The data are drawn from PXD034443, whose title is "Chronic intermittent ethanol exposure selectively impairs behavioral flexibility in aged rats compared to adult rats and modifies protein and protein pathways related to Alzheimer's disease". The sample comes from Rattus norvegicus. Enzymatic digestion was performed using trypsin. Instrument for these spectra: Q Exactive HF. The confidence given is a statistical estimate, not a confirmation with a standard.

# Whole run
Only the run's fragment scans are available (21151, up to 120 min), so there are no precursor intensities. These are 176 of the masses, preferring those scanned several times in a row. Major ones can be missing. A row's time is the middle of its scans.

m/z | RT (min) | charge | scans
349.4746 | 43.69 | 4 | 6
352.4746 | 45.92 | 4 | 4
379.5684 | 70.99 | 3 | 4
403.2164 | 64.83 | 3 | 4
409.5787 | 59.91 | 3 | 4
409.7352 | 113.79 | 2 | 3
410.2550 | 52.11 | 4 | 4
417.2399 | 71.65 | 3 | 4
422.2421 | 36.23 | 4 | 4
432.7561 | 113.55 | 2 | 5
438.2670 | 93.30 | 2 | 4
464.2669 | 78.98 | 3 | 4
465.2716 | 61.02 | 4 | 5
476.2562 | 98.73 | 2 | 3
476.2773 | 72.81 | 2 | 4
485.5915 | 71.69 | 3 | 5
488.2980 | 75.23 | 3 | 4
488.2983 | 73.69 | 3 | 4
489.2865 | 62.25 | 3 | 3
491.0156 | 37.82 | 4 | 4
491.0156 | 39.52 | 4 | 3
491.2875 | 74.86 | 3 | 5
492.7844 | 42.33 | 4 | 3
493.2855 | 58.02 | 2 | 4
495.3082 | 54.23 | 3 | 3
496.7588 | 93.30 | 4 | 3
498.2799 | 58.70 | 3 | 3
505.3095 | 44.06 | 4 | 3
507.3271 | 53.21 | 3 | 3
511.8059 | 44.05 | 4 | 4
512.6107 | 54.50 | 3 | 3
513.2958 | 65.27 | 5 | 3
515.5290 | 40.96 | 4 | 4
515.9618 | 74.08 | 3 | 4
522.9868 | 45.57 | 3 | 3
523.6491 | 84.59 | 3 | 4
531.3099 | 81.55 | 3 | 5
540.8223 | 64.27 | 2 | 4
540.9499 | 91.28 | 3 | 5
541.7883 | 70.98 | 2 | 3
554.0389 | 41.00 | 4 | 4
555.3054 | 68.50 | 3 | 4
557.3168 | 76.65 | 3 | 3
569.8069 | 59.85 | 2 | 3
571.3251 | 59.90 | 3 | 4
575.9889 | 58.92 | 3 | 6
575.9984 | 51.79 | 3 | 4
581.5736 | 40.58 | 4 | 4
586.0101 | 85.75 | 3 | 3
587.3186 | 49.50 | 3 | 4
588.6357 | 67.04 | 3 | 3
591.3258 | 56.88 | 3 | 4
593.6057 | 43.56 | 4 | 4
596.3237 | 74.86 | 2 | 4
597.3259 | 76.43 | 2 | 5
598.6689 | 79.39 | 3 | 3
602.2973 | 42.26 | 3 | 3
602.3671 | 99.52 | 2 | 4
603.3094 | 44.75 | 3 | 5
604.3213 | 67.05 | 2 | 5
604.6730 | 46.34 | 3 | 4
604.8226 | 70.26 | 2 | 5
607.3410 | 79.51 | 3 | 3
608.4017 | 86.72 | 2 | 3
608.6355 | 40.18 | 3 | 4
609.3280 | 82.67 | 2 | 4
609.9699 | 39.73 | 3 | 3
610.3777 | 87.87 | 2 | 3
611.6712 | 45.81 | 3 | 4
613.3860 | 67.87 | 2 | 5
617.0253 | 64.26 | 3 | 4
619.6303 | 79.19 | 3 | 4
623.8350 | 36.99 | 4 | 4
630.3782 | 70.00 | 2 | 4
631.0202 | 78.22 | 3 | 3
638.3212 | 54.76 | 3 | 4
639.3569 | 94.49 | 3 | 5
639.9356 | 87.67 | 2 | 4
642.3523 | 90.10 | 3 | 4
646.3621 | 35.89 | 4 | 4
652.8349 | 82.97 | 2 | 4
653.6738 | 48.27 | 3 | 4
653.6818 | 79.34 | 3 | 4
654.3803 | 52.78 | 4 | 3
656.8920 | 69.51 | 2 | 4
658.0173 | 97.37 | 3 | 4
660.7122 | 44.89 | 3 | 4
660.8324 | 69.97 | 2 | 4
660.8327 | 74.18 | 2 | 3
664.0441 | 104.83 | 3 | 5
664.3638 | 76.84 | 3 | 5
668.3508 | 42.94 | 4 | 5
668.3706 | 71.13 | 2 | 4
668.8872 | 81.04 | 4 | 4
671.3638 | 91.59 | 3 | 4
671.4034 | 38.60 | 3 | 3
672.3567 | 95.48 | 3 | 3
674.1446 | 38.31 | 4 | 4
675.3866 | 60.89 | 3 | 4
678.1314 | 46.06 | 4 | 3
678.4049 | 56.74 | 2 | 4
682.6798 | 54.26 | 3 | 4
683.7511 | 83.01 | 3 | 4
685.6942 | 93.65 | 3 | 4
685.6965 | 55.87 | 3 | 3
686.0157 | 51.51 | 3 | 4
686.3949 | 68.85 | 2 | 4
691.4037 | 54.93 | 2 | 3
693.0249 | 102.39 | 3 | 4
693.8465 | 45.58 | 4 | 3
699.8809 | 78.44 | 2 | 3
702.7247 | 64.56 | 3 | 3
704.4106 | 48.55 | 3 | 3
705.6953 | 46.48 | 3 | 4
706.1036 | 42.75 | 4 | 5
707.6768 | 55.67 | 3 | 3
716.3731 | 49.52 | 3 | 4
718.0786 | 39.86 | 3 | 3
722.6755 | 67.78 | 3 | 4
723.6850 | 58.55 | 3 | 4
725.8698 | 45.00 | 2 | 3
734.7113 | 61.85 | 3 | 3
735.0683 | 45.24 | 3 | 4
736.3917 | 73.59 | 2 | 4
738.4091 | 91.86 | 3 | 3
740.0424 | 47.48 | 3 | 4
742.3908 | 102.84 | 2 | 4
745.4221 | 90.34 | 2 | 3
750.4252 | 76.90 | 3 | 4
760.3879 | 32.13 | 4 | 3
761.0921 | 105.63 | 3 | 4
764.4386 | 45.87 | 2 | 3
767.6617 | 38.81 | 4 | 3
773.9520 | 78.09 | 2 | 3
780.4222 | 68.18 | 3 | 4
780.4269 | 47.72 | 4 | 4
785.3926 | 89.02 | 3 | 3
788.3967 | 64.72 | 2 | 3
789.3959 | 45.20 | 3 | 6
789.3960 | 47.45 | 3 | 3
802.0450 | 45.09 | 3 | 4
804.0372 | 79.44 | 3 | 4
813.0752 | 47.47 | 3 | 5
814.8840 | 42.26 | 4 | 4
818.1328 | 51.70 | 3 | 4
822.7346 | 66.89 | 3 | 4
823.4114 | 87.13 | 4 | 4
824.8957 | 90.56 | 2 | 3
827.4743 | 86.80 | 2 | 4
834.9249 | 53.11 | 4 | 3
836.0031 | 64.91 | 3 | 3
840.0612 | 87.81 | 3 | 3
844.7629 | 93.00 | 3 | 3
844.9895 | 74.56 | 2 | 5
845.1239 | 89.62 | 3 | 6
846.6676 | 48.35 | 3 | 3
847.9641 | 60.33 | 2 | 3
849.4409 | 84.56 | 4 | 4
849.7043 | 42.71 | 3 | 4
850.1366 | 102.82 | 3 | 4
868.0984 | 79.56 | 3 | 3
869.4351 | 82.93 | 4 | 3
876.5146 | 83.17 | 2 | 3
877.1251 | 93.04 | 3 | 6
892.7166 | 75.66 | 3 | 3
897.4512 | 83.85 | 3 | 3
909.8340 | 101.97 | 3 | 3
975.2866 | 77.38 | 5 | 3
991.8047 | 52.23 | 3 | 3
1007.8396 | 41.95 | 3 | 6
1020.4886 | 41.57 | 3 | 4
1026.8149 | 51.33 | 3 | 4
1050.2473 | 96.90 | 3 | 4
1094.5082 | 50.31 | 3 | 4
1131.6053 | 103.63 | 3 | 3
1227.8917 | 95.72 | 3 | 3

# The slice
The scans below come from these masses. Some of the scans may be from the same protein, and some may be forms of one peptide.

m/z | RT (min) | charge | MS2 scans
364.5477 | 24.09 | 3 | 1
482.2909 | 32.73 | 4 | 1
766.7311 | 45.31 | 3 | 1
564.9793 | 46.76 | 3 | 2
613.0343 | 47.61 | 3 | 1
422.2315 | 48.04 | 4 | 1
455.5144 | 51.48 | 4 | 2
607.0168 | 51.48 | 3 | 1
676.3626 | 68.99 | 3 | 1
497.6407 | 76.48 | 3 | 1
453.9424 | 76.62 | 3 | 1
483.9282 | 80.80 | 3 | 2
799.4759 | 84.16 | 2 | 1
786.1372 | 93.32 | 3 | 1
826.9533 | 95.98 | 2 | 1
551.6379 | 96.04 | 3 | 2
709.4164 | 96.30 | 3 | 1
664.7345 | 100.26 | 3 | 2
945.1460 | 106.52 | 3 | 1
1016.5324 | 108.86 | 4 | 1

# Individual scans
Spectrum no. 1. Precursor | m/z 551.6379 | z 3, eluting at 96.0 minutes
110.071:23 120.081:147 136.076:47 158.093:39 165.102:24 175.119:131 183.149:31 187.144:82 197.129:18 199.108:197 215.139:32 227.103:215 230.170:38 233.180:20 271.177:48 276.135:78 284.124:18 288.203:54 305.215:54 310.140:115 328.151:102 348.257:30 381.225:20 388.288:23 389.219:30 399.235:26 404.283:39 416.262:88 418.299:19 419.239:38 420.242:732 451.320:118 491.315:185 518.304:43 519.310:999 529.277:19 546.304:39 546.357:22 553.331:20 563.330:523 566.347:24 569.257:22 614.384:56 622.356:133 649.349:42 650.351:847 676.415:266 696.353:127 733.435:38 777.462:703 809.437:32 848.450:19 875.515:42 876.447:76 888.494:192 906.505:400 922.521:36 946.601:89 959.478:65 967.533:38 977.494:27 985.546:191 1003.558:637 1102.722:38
Call: [TMTpro]-DVMPETIFQIR
Chance of being right: 0.99
Other possibilities: none found
Peaks accounted for: imm. F at 120.08, y1-NH3 at 158.09, y1 at 175.12, internal TI-CO at 187.14, internal TI-H2O at 197.13, internal PE-CO at 199.11, internal TI at 215.14, internal PE at 227.10, y2-NH3 at 271.18, internal FQ at 276.14, y2 at 288.20, intact tag at 305.22, internal PET-H2O at 310.14, internal PET at 328.15, internal IFQ at 389.22, y3-NH3 at 399.24, y3 at 416.26, b1 at 420.24, a2 at 491.32, b2 at 519.31, y4-NH3 at 546.30, y4 at 563.33, a3 at 622.36, b3 at 650.35, y5 at 676.42, y6 at 777.46, a5 at 848.45, b5 at 876.45, y7-H2O at 888.49, y7 at 906.51, b6-H2O at 959.48, b6 at 977.49, y8-H2O at 985.55, y8 at 1003.56

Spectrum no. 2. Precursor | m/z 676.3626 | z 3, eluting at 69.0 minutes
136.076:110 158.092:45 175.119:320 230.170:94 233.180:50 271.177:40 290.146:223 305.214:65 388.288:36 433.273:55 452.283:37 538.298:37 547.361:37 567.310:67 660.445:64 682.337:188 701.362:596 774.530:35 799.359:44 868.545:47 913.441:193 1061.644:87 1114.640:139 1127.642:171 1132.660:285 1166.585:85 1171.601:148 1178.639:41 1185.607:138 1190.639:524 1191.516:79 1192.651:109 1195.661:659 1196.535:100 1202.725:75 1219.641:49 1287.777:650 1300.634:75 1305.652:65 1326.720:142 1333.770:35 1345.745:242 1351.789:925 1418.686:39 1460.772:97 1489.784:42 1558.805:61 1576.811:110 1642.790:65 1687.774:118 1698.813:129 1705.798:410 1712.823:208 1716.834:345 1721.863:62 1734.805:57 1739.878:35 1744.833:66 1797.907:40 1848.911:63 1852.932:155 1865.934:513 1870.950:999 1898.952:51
Call: [TMTpro]-FDDK[TMTpro]PDYSYLR
Chance of being right: 0.99
Other possibilities: none found
Peaks accounted for: imm. Y at 136.08, y1-NH3 at 158.09, y1 at 175.12, y2-NH3 at 271.18, intact tag at 305.21, b1 at 452.28, y4 at 538.30, b2 at 567.31, b3 at 682.34, y5 at 701.36, y6-NH3 at 799.36, y7 at 913.44, b4 at 1114.64, b6 at 1326.72, y8 at 1345.75, y9 at 1460.77, b7 at 1489.78, b8-H2O at 1558.81, b8 at 1576.81, b9-H2O at 1721.86, b9 at 1739.88

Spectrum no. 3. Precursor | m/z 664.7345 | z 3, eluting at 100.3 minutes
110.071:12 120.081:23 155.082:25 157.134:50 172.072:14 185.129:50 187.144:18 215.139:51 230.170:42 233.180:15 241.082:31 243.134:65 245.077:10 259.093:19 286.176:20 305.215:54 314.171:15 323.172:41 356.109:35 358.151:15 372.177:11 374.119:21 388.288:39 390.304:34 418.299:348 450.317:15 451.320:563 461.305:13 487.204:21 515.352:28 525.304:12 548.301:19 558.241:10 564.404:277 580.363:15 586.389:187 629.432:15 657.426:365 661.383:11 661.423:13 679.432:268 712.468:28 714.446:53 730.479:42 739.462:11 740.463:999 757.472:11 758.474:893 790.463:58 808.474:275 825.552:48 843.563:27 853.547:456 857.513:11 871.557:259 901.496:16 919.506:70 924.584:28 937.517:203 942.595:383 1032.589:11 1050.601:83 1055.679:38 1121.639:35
Call: [TMTpro]-LPAATLALEEDLK[TMTpro]
Chance of being right: 0.99
Other possibilities: none found
Peaks accounted for: internal LA-CO at 157.13, internal LA at 185.13, internal TL-CO at 187.14, internal TL at 215.14, internal EE-H2O at 241.08, internal LE at 243.13, internal ED at 245.08, internal EE at 259.09, internal ATL at 286.18, intact tag at 305.22, internal ALE at 314.17, internal EED-H2O at 356.11, internal LEE at 372.18, internal EED at 374.12, a1 at 390.30, b1 at 418.30, y1 at 451.32, internal LEED at 487.20, b2 at 515.35, internal PAATLA at 525.30, y2 at 564.40, b3 at 586.39, a4 at 629.43, b4 at 657.43, y3-H2O at 661.42, y3 at 679.43, a5 at 730.48, b5-H2O at 740.46, b5 at 758.47, y4-H2O at 790.46, y4 at 808.47, a6 at 843.56, b6-H2O at 853.55, b6 at 871.56, y5-H2O at 919.51, b7-H2O at 924.58, y5 at 937.52, b7 at 942.60, y6-H2O at 1032.59, y6 at 1050.60, b8 at 1055.68, y7 at 1121.64

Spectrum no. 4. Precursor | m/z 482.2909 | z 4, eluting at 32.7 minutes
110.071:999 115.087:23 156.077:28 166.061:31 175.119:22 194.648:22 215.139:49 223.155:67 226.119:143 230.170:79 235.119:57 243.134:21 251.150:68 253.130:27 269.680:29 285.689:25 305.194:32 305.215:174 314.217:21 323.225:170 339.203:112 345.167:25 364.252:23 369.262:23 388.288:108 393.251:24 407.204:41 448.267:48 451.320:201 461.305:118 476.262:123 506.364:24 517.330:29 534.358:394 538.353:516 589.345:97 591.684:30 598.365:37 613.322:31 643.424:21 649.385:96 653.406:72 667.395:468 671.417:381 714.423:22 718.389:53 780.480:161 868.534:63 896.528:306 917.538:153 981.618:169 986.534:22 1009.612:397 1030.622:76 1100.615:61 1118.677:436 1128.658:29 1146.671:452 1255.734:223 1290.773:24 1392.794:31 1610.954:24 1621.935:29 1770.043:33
Call: TK[TMTpro]HPQLHIESK[TMTpro]
Chance of being right: 0.99
Other possibilities: none found
Peaks accounted for: imm. H at 110.07, internal IE-CO at 215.14, internal LH-CO at 223.16, internal PQ at 226.12, internal HP at 235.12, internal IE at 243.13, internal LH at 251.15, y2^2+ at 269.68, intact tag at 305.22, internal PQL at 339.20, y1 at 451.32, internal HPQL at 476.26, a2 at 506.36, b2-NH3 at 517.33, b2 at 534.36, y2 at 538.35, internal PQLHI at 589.35, a3 at 643.42, y3-H2O at 649.39, b3-H2O at 653.41, y3 at 667.40, b3 at 671.42, internal PQLHIE at 718.39, y4 at 780.48, a5 at 868.53, b5 at 896.53, y5 at 917.54, a6 at 981.62, b6 at 1009.61, y6 at 1030.62, a7 at 1118.68, b7-H2O at 1128.66, b7 at 1146.67, y8 at 1255.73, y9 at 1392.79

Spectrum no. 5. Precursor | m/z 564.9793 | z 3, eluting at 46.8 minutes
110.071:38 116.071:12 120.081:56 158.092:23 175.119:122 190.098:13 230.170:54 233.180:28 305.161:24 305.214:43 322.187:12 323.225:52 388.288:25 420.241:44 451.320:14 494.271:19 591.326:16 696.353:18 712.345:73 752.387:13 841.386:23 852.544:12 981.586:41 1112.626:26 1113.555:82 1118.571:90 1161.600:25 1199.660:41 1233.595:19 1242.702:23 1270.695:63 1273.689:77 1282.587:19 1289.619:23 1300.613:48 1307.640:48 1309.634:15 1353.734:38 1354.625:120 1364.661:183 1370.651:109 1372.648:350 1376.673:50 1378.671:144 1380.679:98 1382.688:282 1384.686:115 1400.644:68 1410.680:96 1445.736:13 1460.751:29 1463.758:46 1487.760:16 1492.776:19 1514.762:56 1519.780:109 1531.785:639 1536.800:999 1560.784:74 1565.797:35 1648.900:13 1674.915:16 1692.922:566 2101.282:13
Call: [TMTpro]-DK[TMTpro]EMSATFR
Chance of being right: 0.90
Other possibilities: none found
Peaks accounted for: imm. F at 120.08, y1-NH3 at 158.09, y1 at 175.12, y2-NH3 at 305.16, intact tag at 305.21, y2 at 322.19, b1 at 420.24, y4 at 494.27, b5-H2O^2+ at 591.33, y6 at 712.35, y7 at 841.39, b2 at 852.54, b3 at 981.59, b4 at 1112.63, b5 at 1199.66, a6 at 1242.70, b6 at 1270.70, y8 at 1273.69, b7-H2O at 1353.73, p at 1692.92

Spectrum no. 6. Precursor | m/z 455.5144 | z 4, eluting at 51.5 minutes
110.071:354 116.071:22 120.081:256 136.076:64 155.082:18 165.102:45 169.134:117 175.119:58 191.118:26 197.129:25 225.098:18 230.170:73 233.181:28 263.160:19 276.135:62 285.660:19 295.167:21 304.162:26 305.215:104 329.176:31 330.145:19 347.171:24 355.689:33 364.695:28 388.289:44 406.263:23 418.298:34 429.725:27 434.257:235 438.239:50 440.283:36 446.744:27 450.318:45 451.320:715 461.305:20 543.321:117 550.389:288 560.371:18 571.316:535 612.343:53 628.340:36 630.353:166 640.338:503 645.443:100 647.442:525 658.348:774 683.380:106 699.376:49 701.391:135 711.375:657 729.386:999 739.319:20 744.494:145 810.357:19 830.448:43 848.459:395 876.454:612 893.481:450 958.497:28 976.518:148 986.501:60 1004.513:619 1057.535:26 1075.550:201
Call: [TMTpro]-EHSAFQAPPVK[TMTpro]
Chance of being right: 0.99
Other possibilities: none found
Peaks accounted for: imm. H at 110.07, imm. F at 120.08, internal PV-CO at 169.13, internal PV at 197.13, internal HS at 225.10, internal FQ at 276.14, intact tag at 305.22, internal AFQ at 347.17, a1 at 406.26, b5-H2O^2+ at 429.73, b1 at 434.26, y1 at 451.32, a2 at 543.32, y2 at 550.39, b2 at 571.32, a3 at 630.35, b3-H2O at 640.34, y3 at 647.44, b3 at 658.35, a4 at 701.39, b4-H2O at 711.38, b4 at 729.39, y4 at 744.49, a5 at 848.46, b5 at 876.45, a6 at 976.52, b6-H2O at 986.50, b6 at 1004.51, b7-H2O at 1057.54, b7 at 1075.55

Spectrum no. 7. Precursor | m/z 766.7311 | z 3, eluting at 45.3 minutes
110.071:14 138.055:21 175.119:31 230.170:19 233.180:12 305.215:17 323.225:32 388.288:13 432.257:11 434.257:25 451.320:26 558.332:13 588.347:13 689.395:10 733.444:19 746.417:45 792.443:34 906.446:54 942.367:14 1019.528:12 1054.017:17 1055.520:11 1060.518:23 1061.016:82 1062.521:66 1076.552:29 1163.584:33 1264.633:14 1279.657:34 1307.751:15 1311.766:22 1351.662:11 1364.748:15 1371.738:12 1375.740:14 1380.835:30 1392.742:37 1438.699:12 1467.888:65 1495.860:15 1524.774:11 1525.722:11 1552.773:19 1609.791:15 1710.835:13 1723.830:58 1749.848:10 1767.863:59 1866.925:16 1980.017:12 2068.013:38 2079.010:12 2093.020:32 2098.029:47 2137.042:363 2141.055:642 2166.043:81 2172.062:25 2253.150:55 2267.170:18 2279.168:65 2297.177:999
Call: [TMTpro]-GGRPTSSSTSGLC[Carbamidomethyl]GTGVLGSR
Chance of being right: 0.99
Other possibilities: none found
Peaks accounted for: y1 at 175.12, intact tag at 305.22, y4 at 432.26, b3-NH3 at 558.33, y6 at 588.35, y7 at 689.40, y8 at 746.42, y9 at 906.45, y10 at 1019.53, b20-NH3^2+ at 1054.02, y11 at 1076.55, y12 at 1163.58, y13 at 1264.63, b11 at 1279.66, y14 at 1351.66, a12 at 1364.75, b12 at 1392.74, y15 at 1438.70, a13 at 1524.77, y16 at 1525.72, b13 at 1552.77, b14 at 1609.79, b15 at 1710.84, y18 at 1723.83, b16-H2O at 1749.85, b16 at 1767.86, b17 at 1866.93, b18 at 1980.02

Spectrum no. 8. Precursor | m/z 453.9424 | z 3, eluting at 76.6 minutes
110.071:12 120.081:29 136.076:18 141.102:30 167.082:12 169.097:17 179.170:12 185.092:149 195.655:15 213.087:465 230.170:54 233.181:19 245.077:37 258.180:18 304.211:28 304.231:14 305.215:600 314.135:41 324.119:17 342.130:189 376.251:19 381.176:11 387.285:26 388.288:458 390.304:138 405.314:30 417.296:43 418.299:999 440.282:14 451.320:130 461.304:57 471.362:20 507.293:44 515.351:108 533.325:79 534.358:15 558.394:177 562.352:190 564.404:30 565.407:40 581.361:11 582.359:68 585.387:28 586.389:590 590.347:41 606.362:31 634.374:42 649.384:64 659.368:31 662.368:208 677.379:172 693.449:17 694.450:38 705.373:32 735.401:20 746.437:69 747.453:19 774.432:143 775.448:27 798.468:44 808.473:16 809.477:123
Call: [TMTpro]-LPAPDE[Dehydrated]K[TMTpro]
Chance of being right: 0.90
Other possibilities: none found
Peaks accounted for: internal PA-CO at 141.10, internal PA at 169.10, internal PD-CO at 185.09, internal PD at 213.09, intact tag at 305.22, internal PDE[Dehydrated] at 324.12, internal PAPD at 381.18, a1 at 390.30, b1 at 418.30, y1 at 451.32, b2 at 515.35, a3 at 558.39, y2 at 562.35, b3 at 586.39, y3-H2O at 659.37, y3 at 677.38, y4 at 774.43, b5 at 798.47

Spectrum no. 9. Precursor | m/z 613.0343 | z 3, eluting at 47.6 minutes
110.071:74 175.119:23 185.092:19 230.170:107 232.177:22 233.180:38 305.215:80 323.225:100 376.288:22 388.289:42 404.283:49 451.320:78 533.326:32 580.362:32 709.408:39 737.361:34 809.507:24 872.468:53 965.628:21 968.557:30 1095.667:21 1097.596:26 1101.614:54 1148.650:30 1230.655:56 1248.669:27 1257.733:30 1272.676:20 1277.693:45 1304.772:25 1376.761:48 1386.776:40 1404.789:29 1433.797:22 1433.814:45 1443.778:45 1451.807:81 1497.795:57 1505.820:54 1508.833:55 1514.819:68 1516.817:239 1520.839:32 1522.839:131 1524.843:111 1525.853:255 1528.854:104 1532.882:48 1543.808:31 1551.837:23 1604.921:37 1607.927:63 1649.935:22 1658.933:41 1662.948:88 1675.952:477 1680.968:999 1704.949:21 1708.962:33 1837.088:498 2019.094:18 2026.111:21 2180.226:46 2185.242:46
Call: [TMTpro]-VEK[TMTpro]YEEK[TMTpro]
Chance of being right: 0.90
Other possibilities: none found
Peaks accounted for: intact tag at 305.22, a1 at 376.29, b1 at 404.28, y1 at 451.32, b2 at 533.33, y2 at 580.36, y3 at 709.41, y4 at 872.47, b3 at 965.63, b5 at 1257.73, y5 at 1304.77, b6 at 1386.78, y6 at 1433.81, p at 1837.09

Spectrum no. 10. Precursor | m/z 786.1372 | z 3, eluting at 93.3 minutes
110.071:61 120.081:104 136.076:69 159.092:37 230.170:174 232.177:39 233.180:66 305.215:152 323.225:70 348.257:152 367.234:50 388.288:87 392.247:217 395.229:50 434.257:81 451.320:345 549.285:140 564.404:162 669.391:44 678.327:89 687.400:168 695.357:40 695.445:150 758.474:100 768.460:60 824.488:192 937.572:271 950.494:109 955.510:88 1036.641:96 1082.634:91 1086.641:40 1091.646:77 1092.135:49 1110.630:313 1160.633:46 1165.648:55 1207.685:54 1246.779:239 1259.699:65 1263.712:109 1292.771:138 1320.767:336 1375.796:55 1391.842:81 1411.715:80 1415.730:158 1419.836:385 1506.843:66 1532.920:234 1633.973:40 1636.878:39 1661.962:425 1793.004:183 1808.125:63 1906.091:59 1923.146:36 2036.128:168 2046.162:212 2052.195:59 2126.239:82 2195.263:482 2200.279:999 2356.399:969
Call: [TMTpro]-EDEK[TMTpro]PLVLEMLK[TMTpro]
Chance of being right: 0.99
Other possibilities: none found
Peaks accounted for: intact tag at 305.22, b1 at 434.26, y1 at 451.32, b2 at 549.29, y2 at 564.40, b3 at 678.33, y3 at 695.45, y4 at 824.49, y5 at 937.57, y6 at 1036.64, a4 at 1082.63, b4 at 1110.63, b5 at 1207.69, y8 at 1246.78, a6 at 1292.77, b6 at 1320.77, a7 at 1391.84, b7 at 1419.84, b8 at 1532.92, a9 at 1633.97, b9 at 1661.96, b10 at 1793.00, y10 at 1808.13, b11 at 1906.09, y11 at 1923.15, p at 2356.40

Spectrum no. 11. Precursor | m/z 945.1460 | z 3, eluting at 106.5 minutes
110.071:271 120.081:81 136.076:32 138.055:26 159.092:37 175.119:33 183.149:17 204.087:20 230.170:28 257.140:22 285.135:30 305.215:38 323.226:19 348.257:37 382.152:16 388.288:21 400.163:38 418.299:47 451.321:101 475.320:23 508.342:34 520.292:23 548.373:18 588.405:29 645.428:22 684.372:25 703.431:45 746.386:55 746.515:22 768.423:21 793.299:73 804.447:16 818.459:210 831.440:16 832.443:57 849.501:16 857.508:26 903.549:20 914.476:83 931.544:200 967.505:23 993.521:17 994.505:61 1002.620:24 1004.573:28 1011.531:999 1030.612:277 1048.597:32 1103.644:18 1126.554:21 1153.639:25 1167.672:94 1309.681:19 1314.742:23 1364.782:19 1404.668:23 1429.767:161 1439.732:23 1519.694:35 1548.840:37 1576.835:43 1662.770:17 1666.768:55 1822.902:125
Call: [TMTpro]-LGIDDLVHFDFMDPPAPETLMR
Chance of being right: 0.99
Other possibilities: none found
Peaks accounted for: imm. H at 110.07, imm. F at 120.08, y1 at 175.12, internal HF-CO at 257.14, internal HF at 285.14, intact tag at 305.22, internal HFD at 400.16, b1 at 418.30, b2 at 475.32, y4 at 520.29, b3 at 588.41, b4 at 703.43, y6 at 746.39, b5 at 818.46, a6 at 903.55, y8 at 914.48, b6 at 931.54, y9-H2O at 993.52, y9-NH3 at 994.51, a7 at 1002.62, y9 at 1011.53, b7 at 1030.61, y10 at 1126.55, b8 at 1167.67, b9 at 1314.74, y12 at 1404.67, b10 at 1429.77, y13 at 1519.69, a11 at 1548.84, b11 at 1576.84, y14 at 1666.77, b13 at 1822.90

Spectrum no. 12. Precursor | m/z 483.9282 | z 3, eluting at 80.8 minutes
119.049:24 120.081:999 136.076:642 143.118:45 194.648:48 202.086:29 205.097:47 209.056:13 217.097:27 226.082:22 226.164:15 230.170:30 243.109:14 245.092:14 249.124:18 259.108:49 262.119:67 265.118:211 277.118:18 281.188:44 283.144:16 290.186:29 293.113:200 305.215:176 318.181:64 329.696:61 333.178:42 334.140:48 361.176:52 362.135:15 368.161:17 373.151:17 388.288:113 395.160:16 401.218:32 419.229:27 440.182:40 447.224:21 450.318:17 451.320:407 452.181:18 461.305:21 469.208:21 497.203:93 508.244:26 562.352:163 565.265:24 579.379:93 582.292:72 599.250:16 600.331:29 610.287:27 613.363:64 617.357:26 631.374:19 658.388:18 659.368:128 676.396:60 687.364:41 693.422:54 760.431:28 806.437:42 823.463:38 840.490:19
Call: YEFGIFNQK[TMTpro]
Chance of being right: 0.99
Other possibilities: none found
Peaks accounted for: imm. F at 120.08, imm. Y at 136.08, internal FG at 205.10, y1^2+ at 226.16, internal NQ at 243.11, internal EF-CO at 249.12, internal EF-H2O at 259.11, internal FN at 262.12, a2 at 265.12, internal EF at 277.12, b2 at 293.11, intact tag at 305.22, internal FGI at 318.18, internal EFG at 334.14, b3 at 440.18, internal EFGI at 447.22, y1 at 451.32, a4 at 469.21, b4 at 497.20, y2-NH3 at 562.35, y2 at 579.38, a5 at 582.29, b5 at 610.29, y3-NH3 at 676.40, y3 at 693.42, y4-NH3 at 823.46, y4 at 840.49

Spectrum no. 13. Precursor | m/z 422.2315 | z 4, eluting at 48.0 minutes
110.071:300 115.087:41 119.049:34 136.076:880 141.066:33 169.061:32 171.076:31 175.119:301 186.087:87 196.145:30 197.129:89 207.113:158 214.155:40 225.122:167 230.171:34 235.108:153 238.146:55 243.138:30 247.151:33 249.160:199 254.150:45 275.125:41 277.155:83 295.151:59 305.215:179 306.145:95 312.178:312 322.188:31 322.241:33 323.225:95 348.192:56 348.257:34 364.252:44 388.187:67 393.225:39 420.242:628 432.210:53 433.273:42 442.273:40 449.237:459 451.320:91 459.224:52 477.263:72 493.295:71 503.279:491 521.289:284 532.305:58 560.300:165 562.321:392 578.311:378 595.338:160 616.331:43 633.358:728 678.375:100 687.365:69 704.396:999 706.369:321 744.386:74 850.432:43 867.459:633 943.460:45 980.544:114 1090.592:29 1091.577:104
Call: [TMTpro]-DTGQLYAALHHR
Chance of being right: 0.99
Other possibilities: none found
Peaks accounted for: imm. H at 110.07, imm. Y at 136.08, y1 at 175.12, internal GQ at 186.09, internal YA-CO at 207.11, y3^2+ at 225.12, internal YA at 235.11, internal LY-CO at 249.16, internal HH at 275.13, internal LY at 277.16, y2-NH3 at 295.15, intact tag at 305.22, internal YAA at 306.15, y2 at 312.18, internal ALH at 322.19, internal LYA at 348.19, internal AALH at 393.23, b1 at 420.24, y3-NH3 at 432.21, y3 at 449.24, a2 at 493.30, b2-H2O at 503.28, b2 at 521.29, b3-H2O at 560.30, y4 at 562.32, b3 at 578.31, y5-NH3 at 616.33, y5 at 633.36, a4 at 678.38, y6-NH3 at 687.37, y6 at 704.40, b4 at 706.37, y7-NH3 at 850.43, y7 at 867.46, y8 at 980.54, y9-NH3 at 1091.58

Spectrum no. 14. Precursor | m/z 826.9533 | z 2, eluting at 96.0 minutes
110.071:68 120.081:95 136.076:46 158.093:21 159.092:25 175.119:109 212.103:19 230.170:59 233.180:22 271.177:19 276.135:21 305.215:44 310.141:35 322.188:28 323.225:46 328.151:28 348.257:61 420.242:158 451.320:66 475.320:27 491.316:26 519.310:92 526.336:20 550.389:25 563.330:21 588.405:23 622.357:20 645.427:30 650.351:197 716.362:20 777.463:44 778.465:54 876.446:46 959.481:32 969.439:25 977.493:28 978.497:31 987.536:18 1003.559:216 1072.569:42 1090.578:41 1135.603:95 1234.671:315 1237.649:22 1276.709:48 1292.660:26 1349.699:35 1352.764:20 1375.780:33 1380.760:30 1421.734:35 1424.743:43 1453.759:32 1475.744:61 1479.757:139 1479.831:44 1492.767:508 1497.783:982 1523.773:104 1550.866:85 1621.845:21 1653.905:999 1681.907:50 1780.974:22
The same neutral mass as scan 1, at another charge and at about the same time. Recurring here: scan 1's b2, b3, b5, b6, y1, y4, y6 and y8.
Call: [TMTpro]-DVMPETIFQIR
Chance of being right: 0.99
Other possibilities: none found
Peaks accounted for: imm. F at 120.08, y1-NH3 at 158.09, y1 at 175.12, y2-NH3 at 271.18, intact tag at 305.22, internal PET-H2O at 310.14, internal PET at 328.15, b1 at 420.24, a2 at 491.32, b2 at 519.31, y4 at 563.33, a3 at 622.36, b3 at 650.35, internal PETIFQ at 716.36, y6 at 777.46, b5 at 876.45, b6-H2O at 959.48, b6 at 977.49, b6 13C at 978.50, y8 at 1003.56, b7-H2O at 1072.57, b7 at 1090.58, b8 at 1237.65

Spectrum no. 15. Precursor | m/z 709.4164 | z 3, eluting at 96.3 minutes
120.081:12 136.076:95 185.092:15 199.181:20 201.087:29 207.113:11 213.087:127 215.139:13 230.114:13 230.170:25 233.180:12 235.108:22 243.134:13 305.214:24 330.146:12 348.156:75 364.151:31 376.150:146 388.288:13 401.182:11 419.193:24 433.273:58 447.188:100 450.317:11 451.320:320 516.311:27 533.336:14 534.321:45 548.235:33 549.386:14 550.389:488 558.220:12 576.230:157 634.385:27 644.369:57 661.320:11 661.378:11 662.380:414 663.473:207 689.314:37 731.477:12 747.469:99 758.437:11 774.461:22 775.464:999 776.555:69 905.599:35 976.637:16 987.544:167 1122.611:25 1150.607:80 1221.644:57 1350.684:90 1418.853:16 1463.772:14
Call: [TMTpro]-QTQIPDYAELIVK[TMTpro]
Chance of being right: 0.99
Other possibilities: none found
Peaks accounted for: imm. Y at 136.08, internal PD-CO at 185.09, internal AE at 201.09, internal YA-CO at 207.11, internal PD at 213.09, internal EL-CO at 215.14, internal TQ at 230.11, internal YA at 235.11, internal EL at 243.13, intact tag at 305.21, internal YAE at 364.15, internal PDY at 376.15, b1 at 433.27, internal PDYA at 447.19, y1 at 451.32, b2-H2O at 516.31, b2 at 534.32, y2 at 550.39, internal PDYAE at 576.23, a3 at 634.39, b3-H2O at 644.37, b3 at 662.38, y3 at 663.47, internal PDYAEL at 689.31, a4 at 747.47, b4-NH3 at 758.44, b4 at 775.46, y4 at 776.56, y5 at 905.60, y6 at 976.64, b6 at 987.54, a7 at 1122.61, b7 at 1150.61, b8 at 1221.64, b9 at 1350.68, b10 at 1463.77

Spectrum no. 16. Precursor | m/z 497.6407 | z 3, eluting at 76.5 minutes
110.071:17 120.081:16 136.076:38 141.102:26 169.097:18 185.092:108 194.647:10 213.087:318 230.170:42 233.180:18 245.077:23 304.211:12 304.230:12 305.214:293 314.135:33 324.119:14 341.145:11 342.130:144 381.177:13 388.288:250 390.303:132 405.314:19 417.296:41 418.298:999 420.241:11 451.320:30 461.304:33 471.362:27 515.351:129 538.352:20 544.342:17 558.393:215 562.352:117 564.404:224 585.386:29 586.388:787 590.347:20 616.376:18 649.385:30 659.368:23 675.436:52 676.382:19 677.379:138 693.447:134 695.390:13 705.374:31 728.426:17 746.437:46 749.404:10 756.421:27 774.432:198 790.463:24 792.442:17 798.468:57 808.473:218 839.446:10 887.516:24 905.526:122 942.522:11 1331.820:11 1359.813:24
Against scan 8, this peptide measures about 131.09 Da heavier. Recurring here: that scan's b1, b2, b3 and b5. Moved by the same mass: that scan's y2 to 693.45 (y3 here), y3 to 808.47 (y4 here), y4 to 905.53 (y5 here).
Call: [TMTpro]-LPAPDEK[TMTpro]I
Chance of being right: 0.99
Other possibilities: none found
Peaks accounted for: internal PA-CO at 141.10, internal PA at 169.10, internal PD-CO at 185.09, internal PD at 213.09, internal DE at 245.08, intact tag at 305.21, internal PDE-H2O at 324.12, internal PDE at 342.13, internal PAPD at 381.18, a1 at 390.30, b1 at 418.30, b2 at 515.35, internal EK[TMTpro]-H2O at 544.34, a3 at 558.39, internal EK[TMTpro] at 562.35, y2 at 564.40, b3 at 586.39, internal DEK[TMTpro]-H2O at 659.37, y3-H2O at 675.44, internal DEK[TMTpro] at 677.38, y3 at 693.45, internal PDEK[TMTpro] at 774.43, y4-H2O at 790.46, b5 at 798.47, y4 at 808.47, y5-H2O at 887.52, y5 at 905.53, internal PAPDEK[TMTpro] at 942.52, a7 at 1331.82, b7 at 1359.81

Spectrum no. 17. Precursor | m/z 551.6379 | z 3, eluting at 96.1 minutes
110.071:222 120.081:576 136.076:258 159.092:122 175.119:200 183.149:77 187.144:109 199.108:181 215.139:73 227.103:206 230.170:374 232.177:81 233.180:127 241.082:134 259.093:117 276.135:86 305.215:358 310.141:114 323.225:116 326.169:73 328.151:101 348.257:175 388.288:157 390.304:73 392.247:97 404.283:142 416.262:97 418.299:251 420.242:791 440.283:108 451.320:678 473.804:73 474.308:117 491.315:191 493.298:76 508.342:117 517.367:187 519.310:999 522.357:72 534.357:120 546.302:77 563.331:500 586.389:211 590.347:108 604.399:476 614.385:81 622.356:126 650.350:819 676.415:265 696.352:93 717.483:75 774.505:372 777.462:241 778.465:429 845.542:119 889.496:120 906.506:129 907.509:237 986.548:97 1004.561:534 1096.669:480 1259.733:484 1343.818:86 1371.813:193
Same precursor as scan 1 and at about the same time. The peaks in common include that scan's b2, b3, y1, y3, y4, y5, y6 and y7.
Call: [TMTpro]-DVMPETIFQIR
Chance of being right: 0.99
Other possibilities: none found
Peaks accounted for: imm. F at 120.08, y1 at 175.12, intact tag at 305.22, internal PET-H2O at 310.14, internal PET at 328.15, a1 at 392.25, y3 at 416.26, b1 at 420.24, a2 at 491.32, b2 at 519.31, y4-NH3 at 546.30, y4 at 563.33, a3 at 622.36, b3 at 650.35, y5 at 676.42, y6 at 777.46, y7 at 906.51

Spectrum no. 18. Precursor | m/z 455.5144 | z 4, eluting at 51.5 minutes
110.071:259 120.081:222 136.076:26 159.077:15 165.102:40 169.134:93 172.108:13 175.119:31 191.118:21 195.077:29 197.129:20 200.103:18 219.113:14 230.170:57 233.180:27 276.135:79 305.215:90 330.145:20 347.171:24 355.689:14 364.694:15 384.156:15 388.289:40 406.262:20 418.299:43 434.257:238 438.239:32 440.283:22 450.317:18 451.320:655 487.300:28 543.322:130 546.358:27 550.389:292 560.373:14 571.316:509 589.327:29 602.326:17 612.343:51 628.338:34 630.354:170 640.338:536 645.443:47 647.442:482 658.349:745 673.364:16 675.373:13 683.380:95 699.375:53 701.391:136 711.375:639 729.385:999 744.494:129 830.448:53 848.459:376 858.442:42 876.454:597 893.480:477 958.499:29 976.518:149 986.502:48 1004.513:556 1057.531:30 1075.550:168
Same precursor as scan 6 and at about the same time. Recurring here: that scan's b4, b5, b6, b7, y1, y2, y3 and y4.
Call: [TMTpro]-EHSAFQAPPVK[TMTpro]
Chance of being right: 0.99
Other possibilities: none found
Peaks accounted for: imm. H at 110.07, imm. F at 120.08, internal SA at 159.08, internal PV-CO at 169.13, internal QA-CO at 172.11, internal AF-CO at 191.12, internal PV at 197.13, internal QA at 200.10, internal AF at 219.11, internal FQ at 276.14, intact tag at 305.22, internal AFQ at 347.17, a1 at 406.26, b1 at 434.26, y1 at 451.32, a2 at 543.32, y2 at 550.39, b2 at 571.32, a3 at 630.35, b3-H2O at 640.34, y3 at 647.44, b3 at 658.35, a4 at 701.39, b4-H2O at 711.38, b4 at 729.39, y4 at 744.49, a5 at 848.46, b5-H2O at 858.44, b5 at 876.45, a6 at 976.52, b6-H2O at 986.50, b6 at 1004.51, b7-H2O at 1057.53, b7 at 1075.55

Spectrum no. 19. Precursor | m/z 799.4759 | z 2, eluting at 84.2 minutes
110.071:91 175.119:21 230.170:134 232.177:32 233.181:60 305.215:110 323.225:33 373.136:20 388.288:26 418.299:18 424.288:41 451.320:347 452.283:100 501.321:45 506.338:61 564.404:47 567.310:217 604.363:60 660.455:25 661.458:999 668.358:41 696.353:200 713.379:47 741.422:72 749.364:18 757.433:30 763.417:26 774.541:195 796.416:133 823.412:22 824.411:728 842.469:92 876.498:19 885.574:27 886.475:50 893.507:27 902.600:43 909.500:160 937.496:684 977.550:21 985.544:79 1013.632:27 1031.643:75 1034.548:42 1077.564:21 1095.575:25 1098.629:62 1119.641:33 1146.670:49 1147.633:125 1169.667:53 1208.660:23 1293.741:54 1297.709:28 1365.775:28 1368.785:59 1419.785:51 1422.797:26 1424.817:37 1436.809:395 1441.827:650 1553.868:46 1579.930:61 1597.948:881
Call: [TMTpro]-FDEQLPIK[TMTpro]
Chance of being right: 0.99
Other possibilities: none found
Peaks accounted for: intact tag at 305.22, internal DEQ at 373.14, a1 at 424.29, y1 at 451.32, b1 at 452.28, y2 at 564.40, b2 at 567.31, y3 at 661.46, a3 at 668.36, b3 at 696.35, y4 at 774.54, a4 at 796.42, b4 at 824.41, y5-NH3 at 885.57, y5 at 902.60, a5 at 909.50, b5 at 937.50, y6-H2O at 1013.63, y6 at 1031.64, b6 at 1034.55, a7 at 1119.64, y7 at 1146.67, b7 at 1147.63, p at 1597.95

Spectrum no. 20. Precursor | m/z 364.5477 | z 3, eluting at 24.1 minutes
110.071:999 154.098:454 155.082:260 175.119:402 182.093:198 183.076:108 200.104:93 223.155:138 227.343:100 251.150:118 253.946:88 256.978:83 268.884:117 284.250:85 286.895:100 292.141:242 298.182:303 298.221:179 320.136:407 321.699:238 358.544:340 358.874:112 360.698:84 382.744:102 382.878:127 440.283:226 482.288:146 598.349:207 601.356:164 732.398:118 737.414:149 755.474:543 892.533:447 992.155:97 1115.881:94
Call: not identified

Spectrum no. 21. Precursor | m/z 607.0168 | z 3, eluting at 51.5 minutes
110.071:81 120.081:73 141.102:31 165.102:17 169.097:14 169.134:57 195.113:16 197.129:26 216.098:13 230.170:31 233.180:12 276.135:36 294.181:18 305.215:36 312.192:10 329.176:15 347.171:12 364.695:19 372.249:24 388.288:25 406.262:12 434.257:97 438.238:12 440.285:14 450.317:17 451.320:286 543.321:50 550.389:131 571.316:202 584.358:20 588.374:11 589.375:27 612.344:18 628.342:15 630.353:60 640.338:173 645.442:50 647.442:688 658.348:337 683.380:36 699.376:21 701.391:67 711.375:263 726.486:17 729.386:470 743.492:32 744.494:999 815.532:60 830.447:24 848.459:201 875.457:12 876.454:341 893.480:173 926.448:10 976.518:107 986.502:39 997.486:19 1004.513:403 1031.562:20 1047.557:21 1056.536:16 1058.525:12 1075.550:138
Same neutral mass as scan 6, in a different charge state and at about the same time. Shared peaks include that scan's b4, b5, b6, b7, y1, y2, y3 and y4.
Call: [TMTpro]-EHSAFQAPPVK[TMTpro]
Chance of being right: 0.99
Other possibilities: none found
Peaks accounted for: imm. H at 110.07, imm. F at 120.08, internal AP-CO at 141.10, internal AP at 169.10, internal PV-CO at 169.13, internal PP at 195.11, internal PV at 197.13, internal FQ at 276.14, internal PPV at 294.18, intact tag at 305.22, internal AFQ at 347.17, a1 at 406.26, b1 at 434.26, y1 at 451.32, a2 at 543.32, y2 at 550.39, b2 at 571.32, a3 at 630.35, b3-H2O at 640.34, y3 at 647.44, b3 at 658.35, a4 at 701.39, b4-H2O at 711.38, y4-H2O at 726.49, b4 at 729.39, y4 at 744.49, y5 at 815.53, a5 at 848.46, b5 at 876.45, a6 at 976.52, b6-H2O at 986.50, b6 at 1004.51, a7 at 1047.56, b7-NH3 at 1058.53, b7 at 1075.55

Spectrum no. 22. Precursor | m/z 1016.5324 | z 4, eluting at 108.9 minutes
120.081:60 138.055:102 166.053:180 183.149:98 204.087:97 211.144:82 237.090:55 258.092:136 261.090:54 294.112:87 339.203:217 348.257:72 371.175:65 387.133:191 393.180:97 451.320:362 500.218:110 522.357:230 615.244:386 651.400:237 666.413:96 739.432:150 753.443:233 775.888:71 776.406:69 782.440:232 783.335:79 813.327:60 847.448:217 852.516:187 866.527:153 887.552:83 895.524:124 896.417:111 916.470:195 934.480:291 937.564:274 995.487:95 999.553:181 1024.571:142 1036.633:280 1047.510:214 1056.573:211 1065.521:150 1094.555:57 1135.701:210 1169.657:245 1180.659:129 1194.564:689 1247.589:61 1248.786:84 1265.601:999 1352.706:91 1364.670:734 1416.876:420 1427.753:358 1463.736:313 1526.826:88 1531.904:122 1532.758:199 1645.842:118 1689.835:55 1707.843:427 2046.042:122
Call: [TMTpro]-DLDQASMEAVVSLLAGLPLQPEEGDGVELMEAK[TMTpro]
Chance of being right: 0.99
Other possibilities: none found
Peaks accounted for: internal LP-CO at 183.15, internal LP at 211.14, internal ME at 261.09, internal PLQ at 339.20, y1 at 451.32, y2 at 522.36, y3 at 651.40, b4 at 776.41, y4 at 782.44, b5 at 847.45, y5 at 895.52, b6-H2O at 916.47, b6 at 934.48, y6 at 1024.57, b7-H2O at 1047.51, b7 at 1065.52, y8 at 1180.66, b8 at 1194.56, b9-H2O at 1247.59, b9 at 1265.60, y10 at 1352.71, b10 at 1364.67, b11 at 1463.74, b12-H2O at 1532.76, b13-H2O at 1645.84, y13-H2O at 1689.84, y13 at 1707.84, y16 at 2046.04

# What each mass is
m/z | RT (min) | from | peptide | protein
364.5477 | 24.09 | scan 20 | unassigned | -
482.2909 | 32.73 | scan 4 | TK[TMTpro]HPQLHIESK[TMTpro] | Csnk1e
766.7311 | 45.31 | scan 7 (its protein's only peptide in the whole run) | [TMTpro]-GGRPTSSSTSGLC[Carbamidomethyl]GTGVLGSR | Prrc2b (rests on one peptide)
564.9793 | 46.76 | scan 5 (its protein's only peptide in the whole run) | [TMTpro]-DK[TMTpro]EMSATFR | Lpar1 (rests on one peptide)
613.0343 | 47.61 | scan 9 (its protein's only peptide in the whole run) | [TMTpro]-VEK[TMTpro]YEEK[TMTpro] | Bin3 (rests on one peptide)
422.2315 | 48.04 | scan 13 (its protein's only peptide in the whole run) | [TMTpro]-DTGQLYAALHHR | Ran-binding protein 3 (A6KQV6) (rests on one peptide)
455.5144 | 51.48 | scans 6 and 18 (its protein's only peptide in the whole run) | [TMTpro]-EHSAFQAPPVK[TMTpro] | Tram1 (rests on one peptide)
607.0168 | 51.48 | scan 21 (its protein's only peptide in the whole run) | [TMTpro]-EHSAFQAPPVK[TMTpro] | Tram1 (rests on one peptide)
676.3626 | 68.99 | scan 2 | [TMTpro]-FDDK[TMTpro]PDYSYLR | Csnk1e
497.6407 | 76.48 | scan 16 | [TMTpro]-LPAPDEK[TMTpro]I | Pygm
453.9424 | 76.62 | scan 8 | [TMTpro]-LPAPDE[Dehydrated]K[TMTpro] | Pygm
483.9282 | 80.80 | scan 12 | YEFGIFNQK[TMTpro] | Pygm (or a close relative)
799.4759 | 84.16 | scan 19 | [TMTpro]-FDEQLPIK[TMTpro] | Nf1
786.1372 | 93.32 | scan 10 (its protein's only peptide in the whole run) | [TMTpro]-EDEK[TMTpro]PLVLEMLK[TMTpro] | Nat14 (rests on one peptide)
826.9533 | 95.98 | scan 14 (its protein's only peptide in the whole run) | [TMTpro]-DVMPETIFQIR | Cdh9 (rests on one peptide)
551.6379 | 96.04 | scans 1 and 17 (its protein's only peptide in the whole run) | [TMTpro]-DVMPETIFQIR | Cdh9 (rests on one peptide)
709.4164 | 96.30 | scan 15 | [TMTpro]-QTQIPDYAELIVK[TMTpro] | Nf1
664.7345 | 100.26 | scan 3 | [TMTpro]-LPAATLALEEDLK[TMTpro] | Nf1
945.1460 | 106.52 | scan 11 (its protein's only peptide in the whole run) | [TMTpro]-LGIDDLVHFDFMDPPAPETLMR | Dhx15 (rests on one peptide)
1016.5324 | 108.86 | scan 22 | [TMTpro]-DLDQASMEAVVSLLAGLPLQPEEGDGVELMEAK[TMTpro] | Nf1

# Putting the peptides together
- Scans 2 and 4: 2 peptides of non-specific serine/threonine protein kinase (Csnk1e, Q99PS2). These scans cover residues 44-54 and 260-270 of its 506 residues.
- Scans 3, 15, 19 and 22: 4 peptides of Neurofibromin (Nf1, P97526). These scans cover residues 17-24, 1069-1101, 1707-1719 and 2702-2714 of its 2820 residues.
- Scans 8, 12 and 16: 3 peptides of Alpha-1,4 glucan phosphorylase (Pygm, B1WBU9). These scans cover residues 162-170 and 835-842 of its 842 residues. 1 of the peptides could also come from a close relative.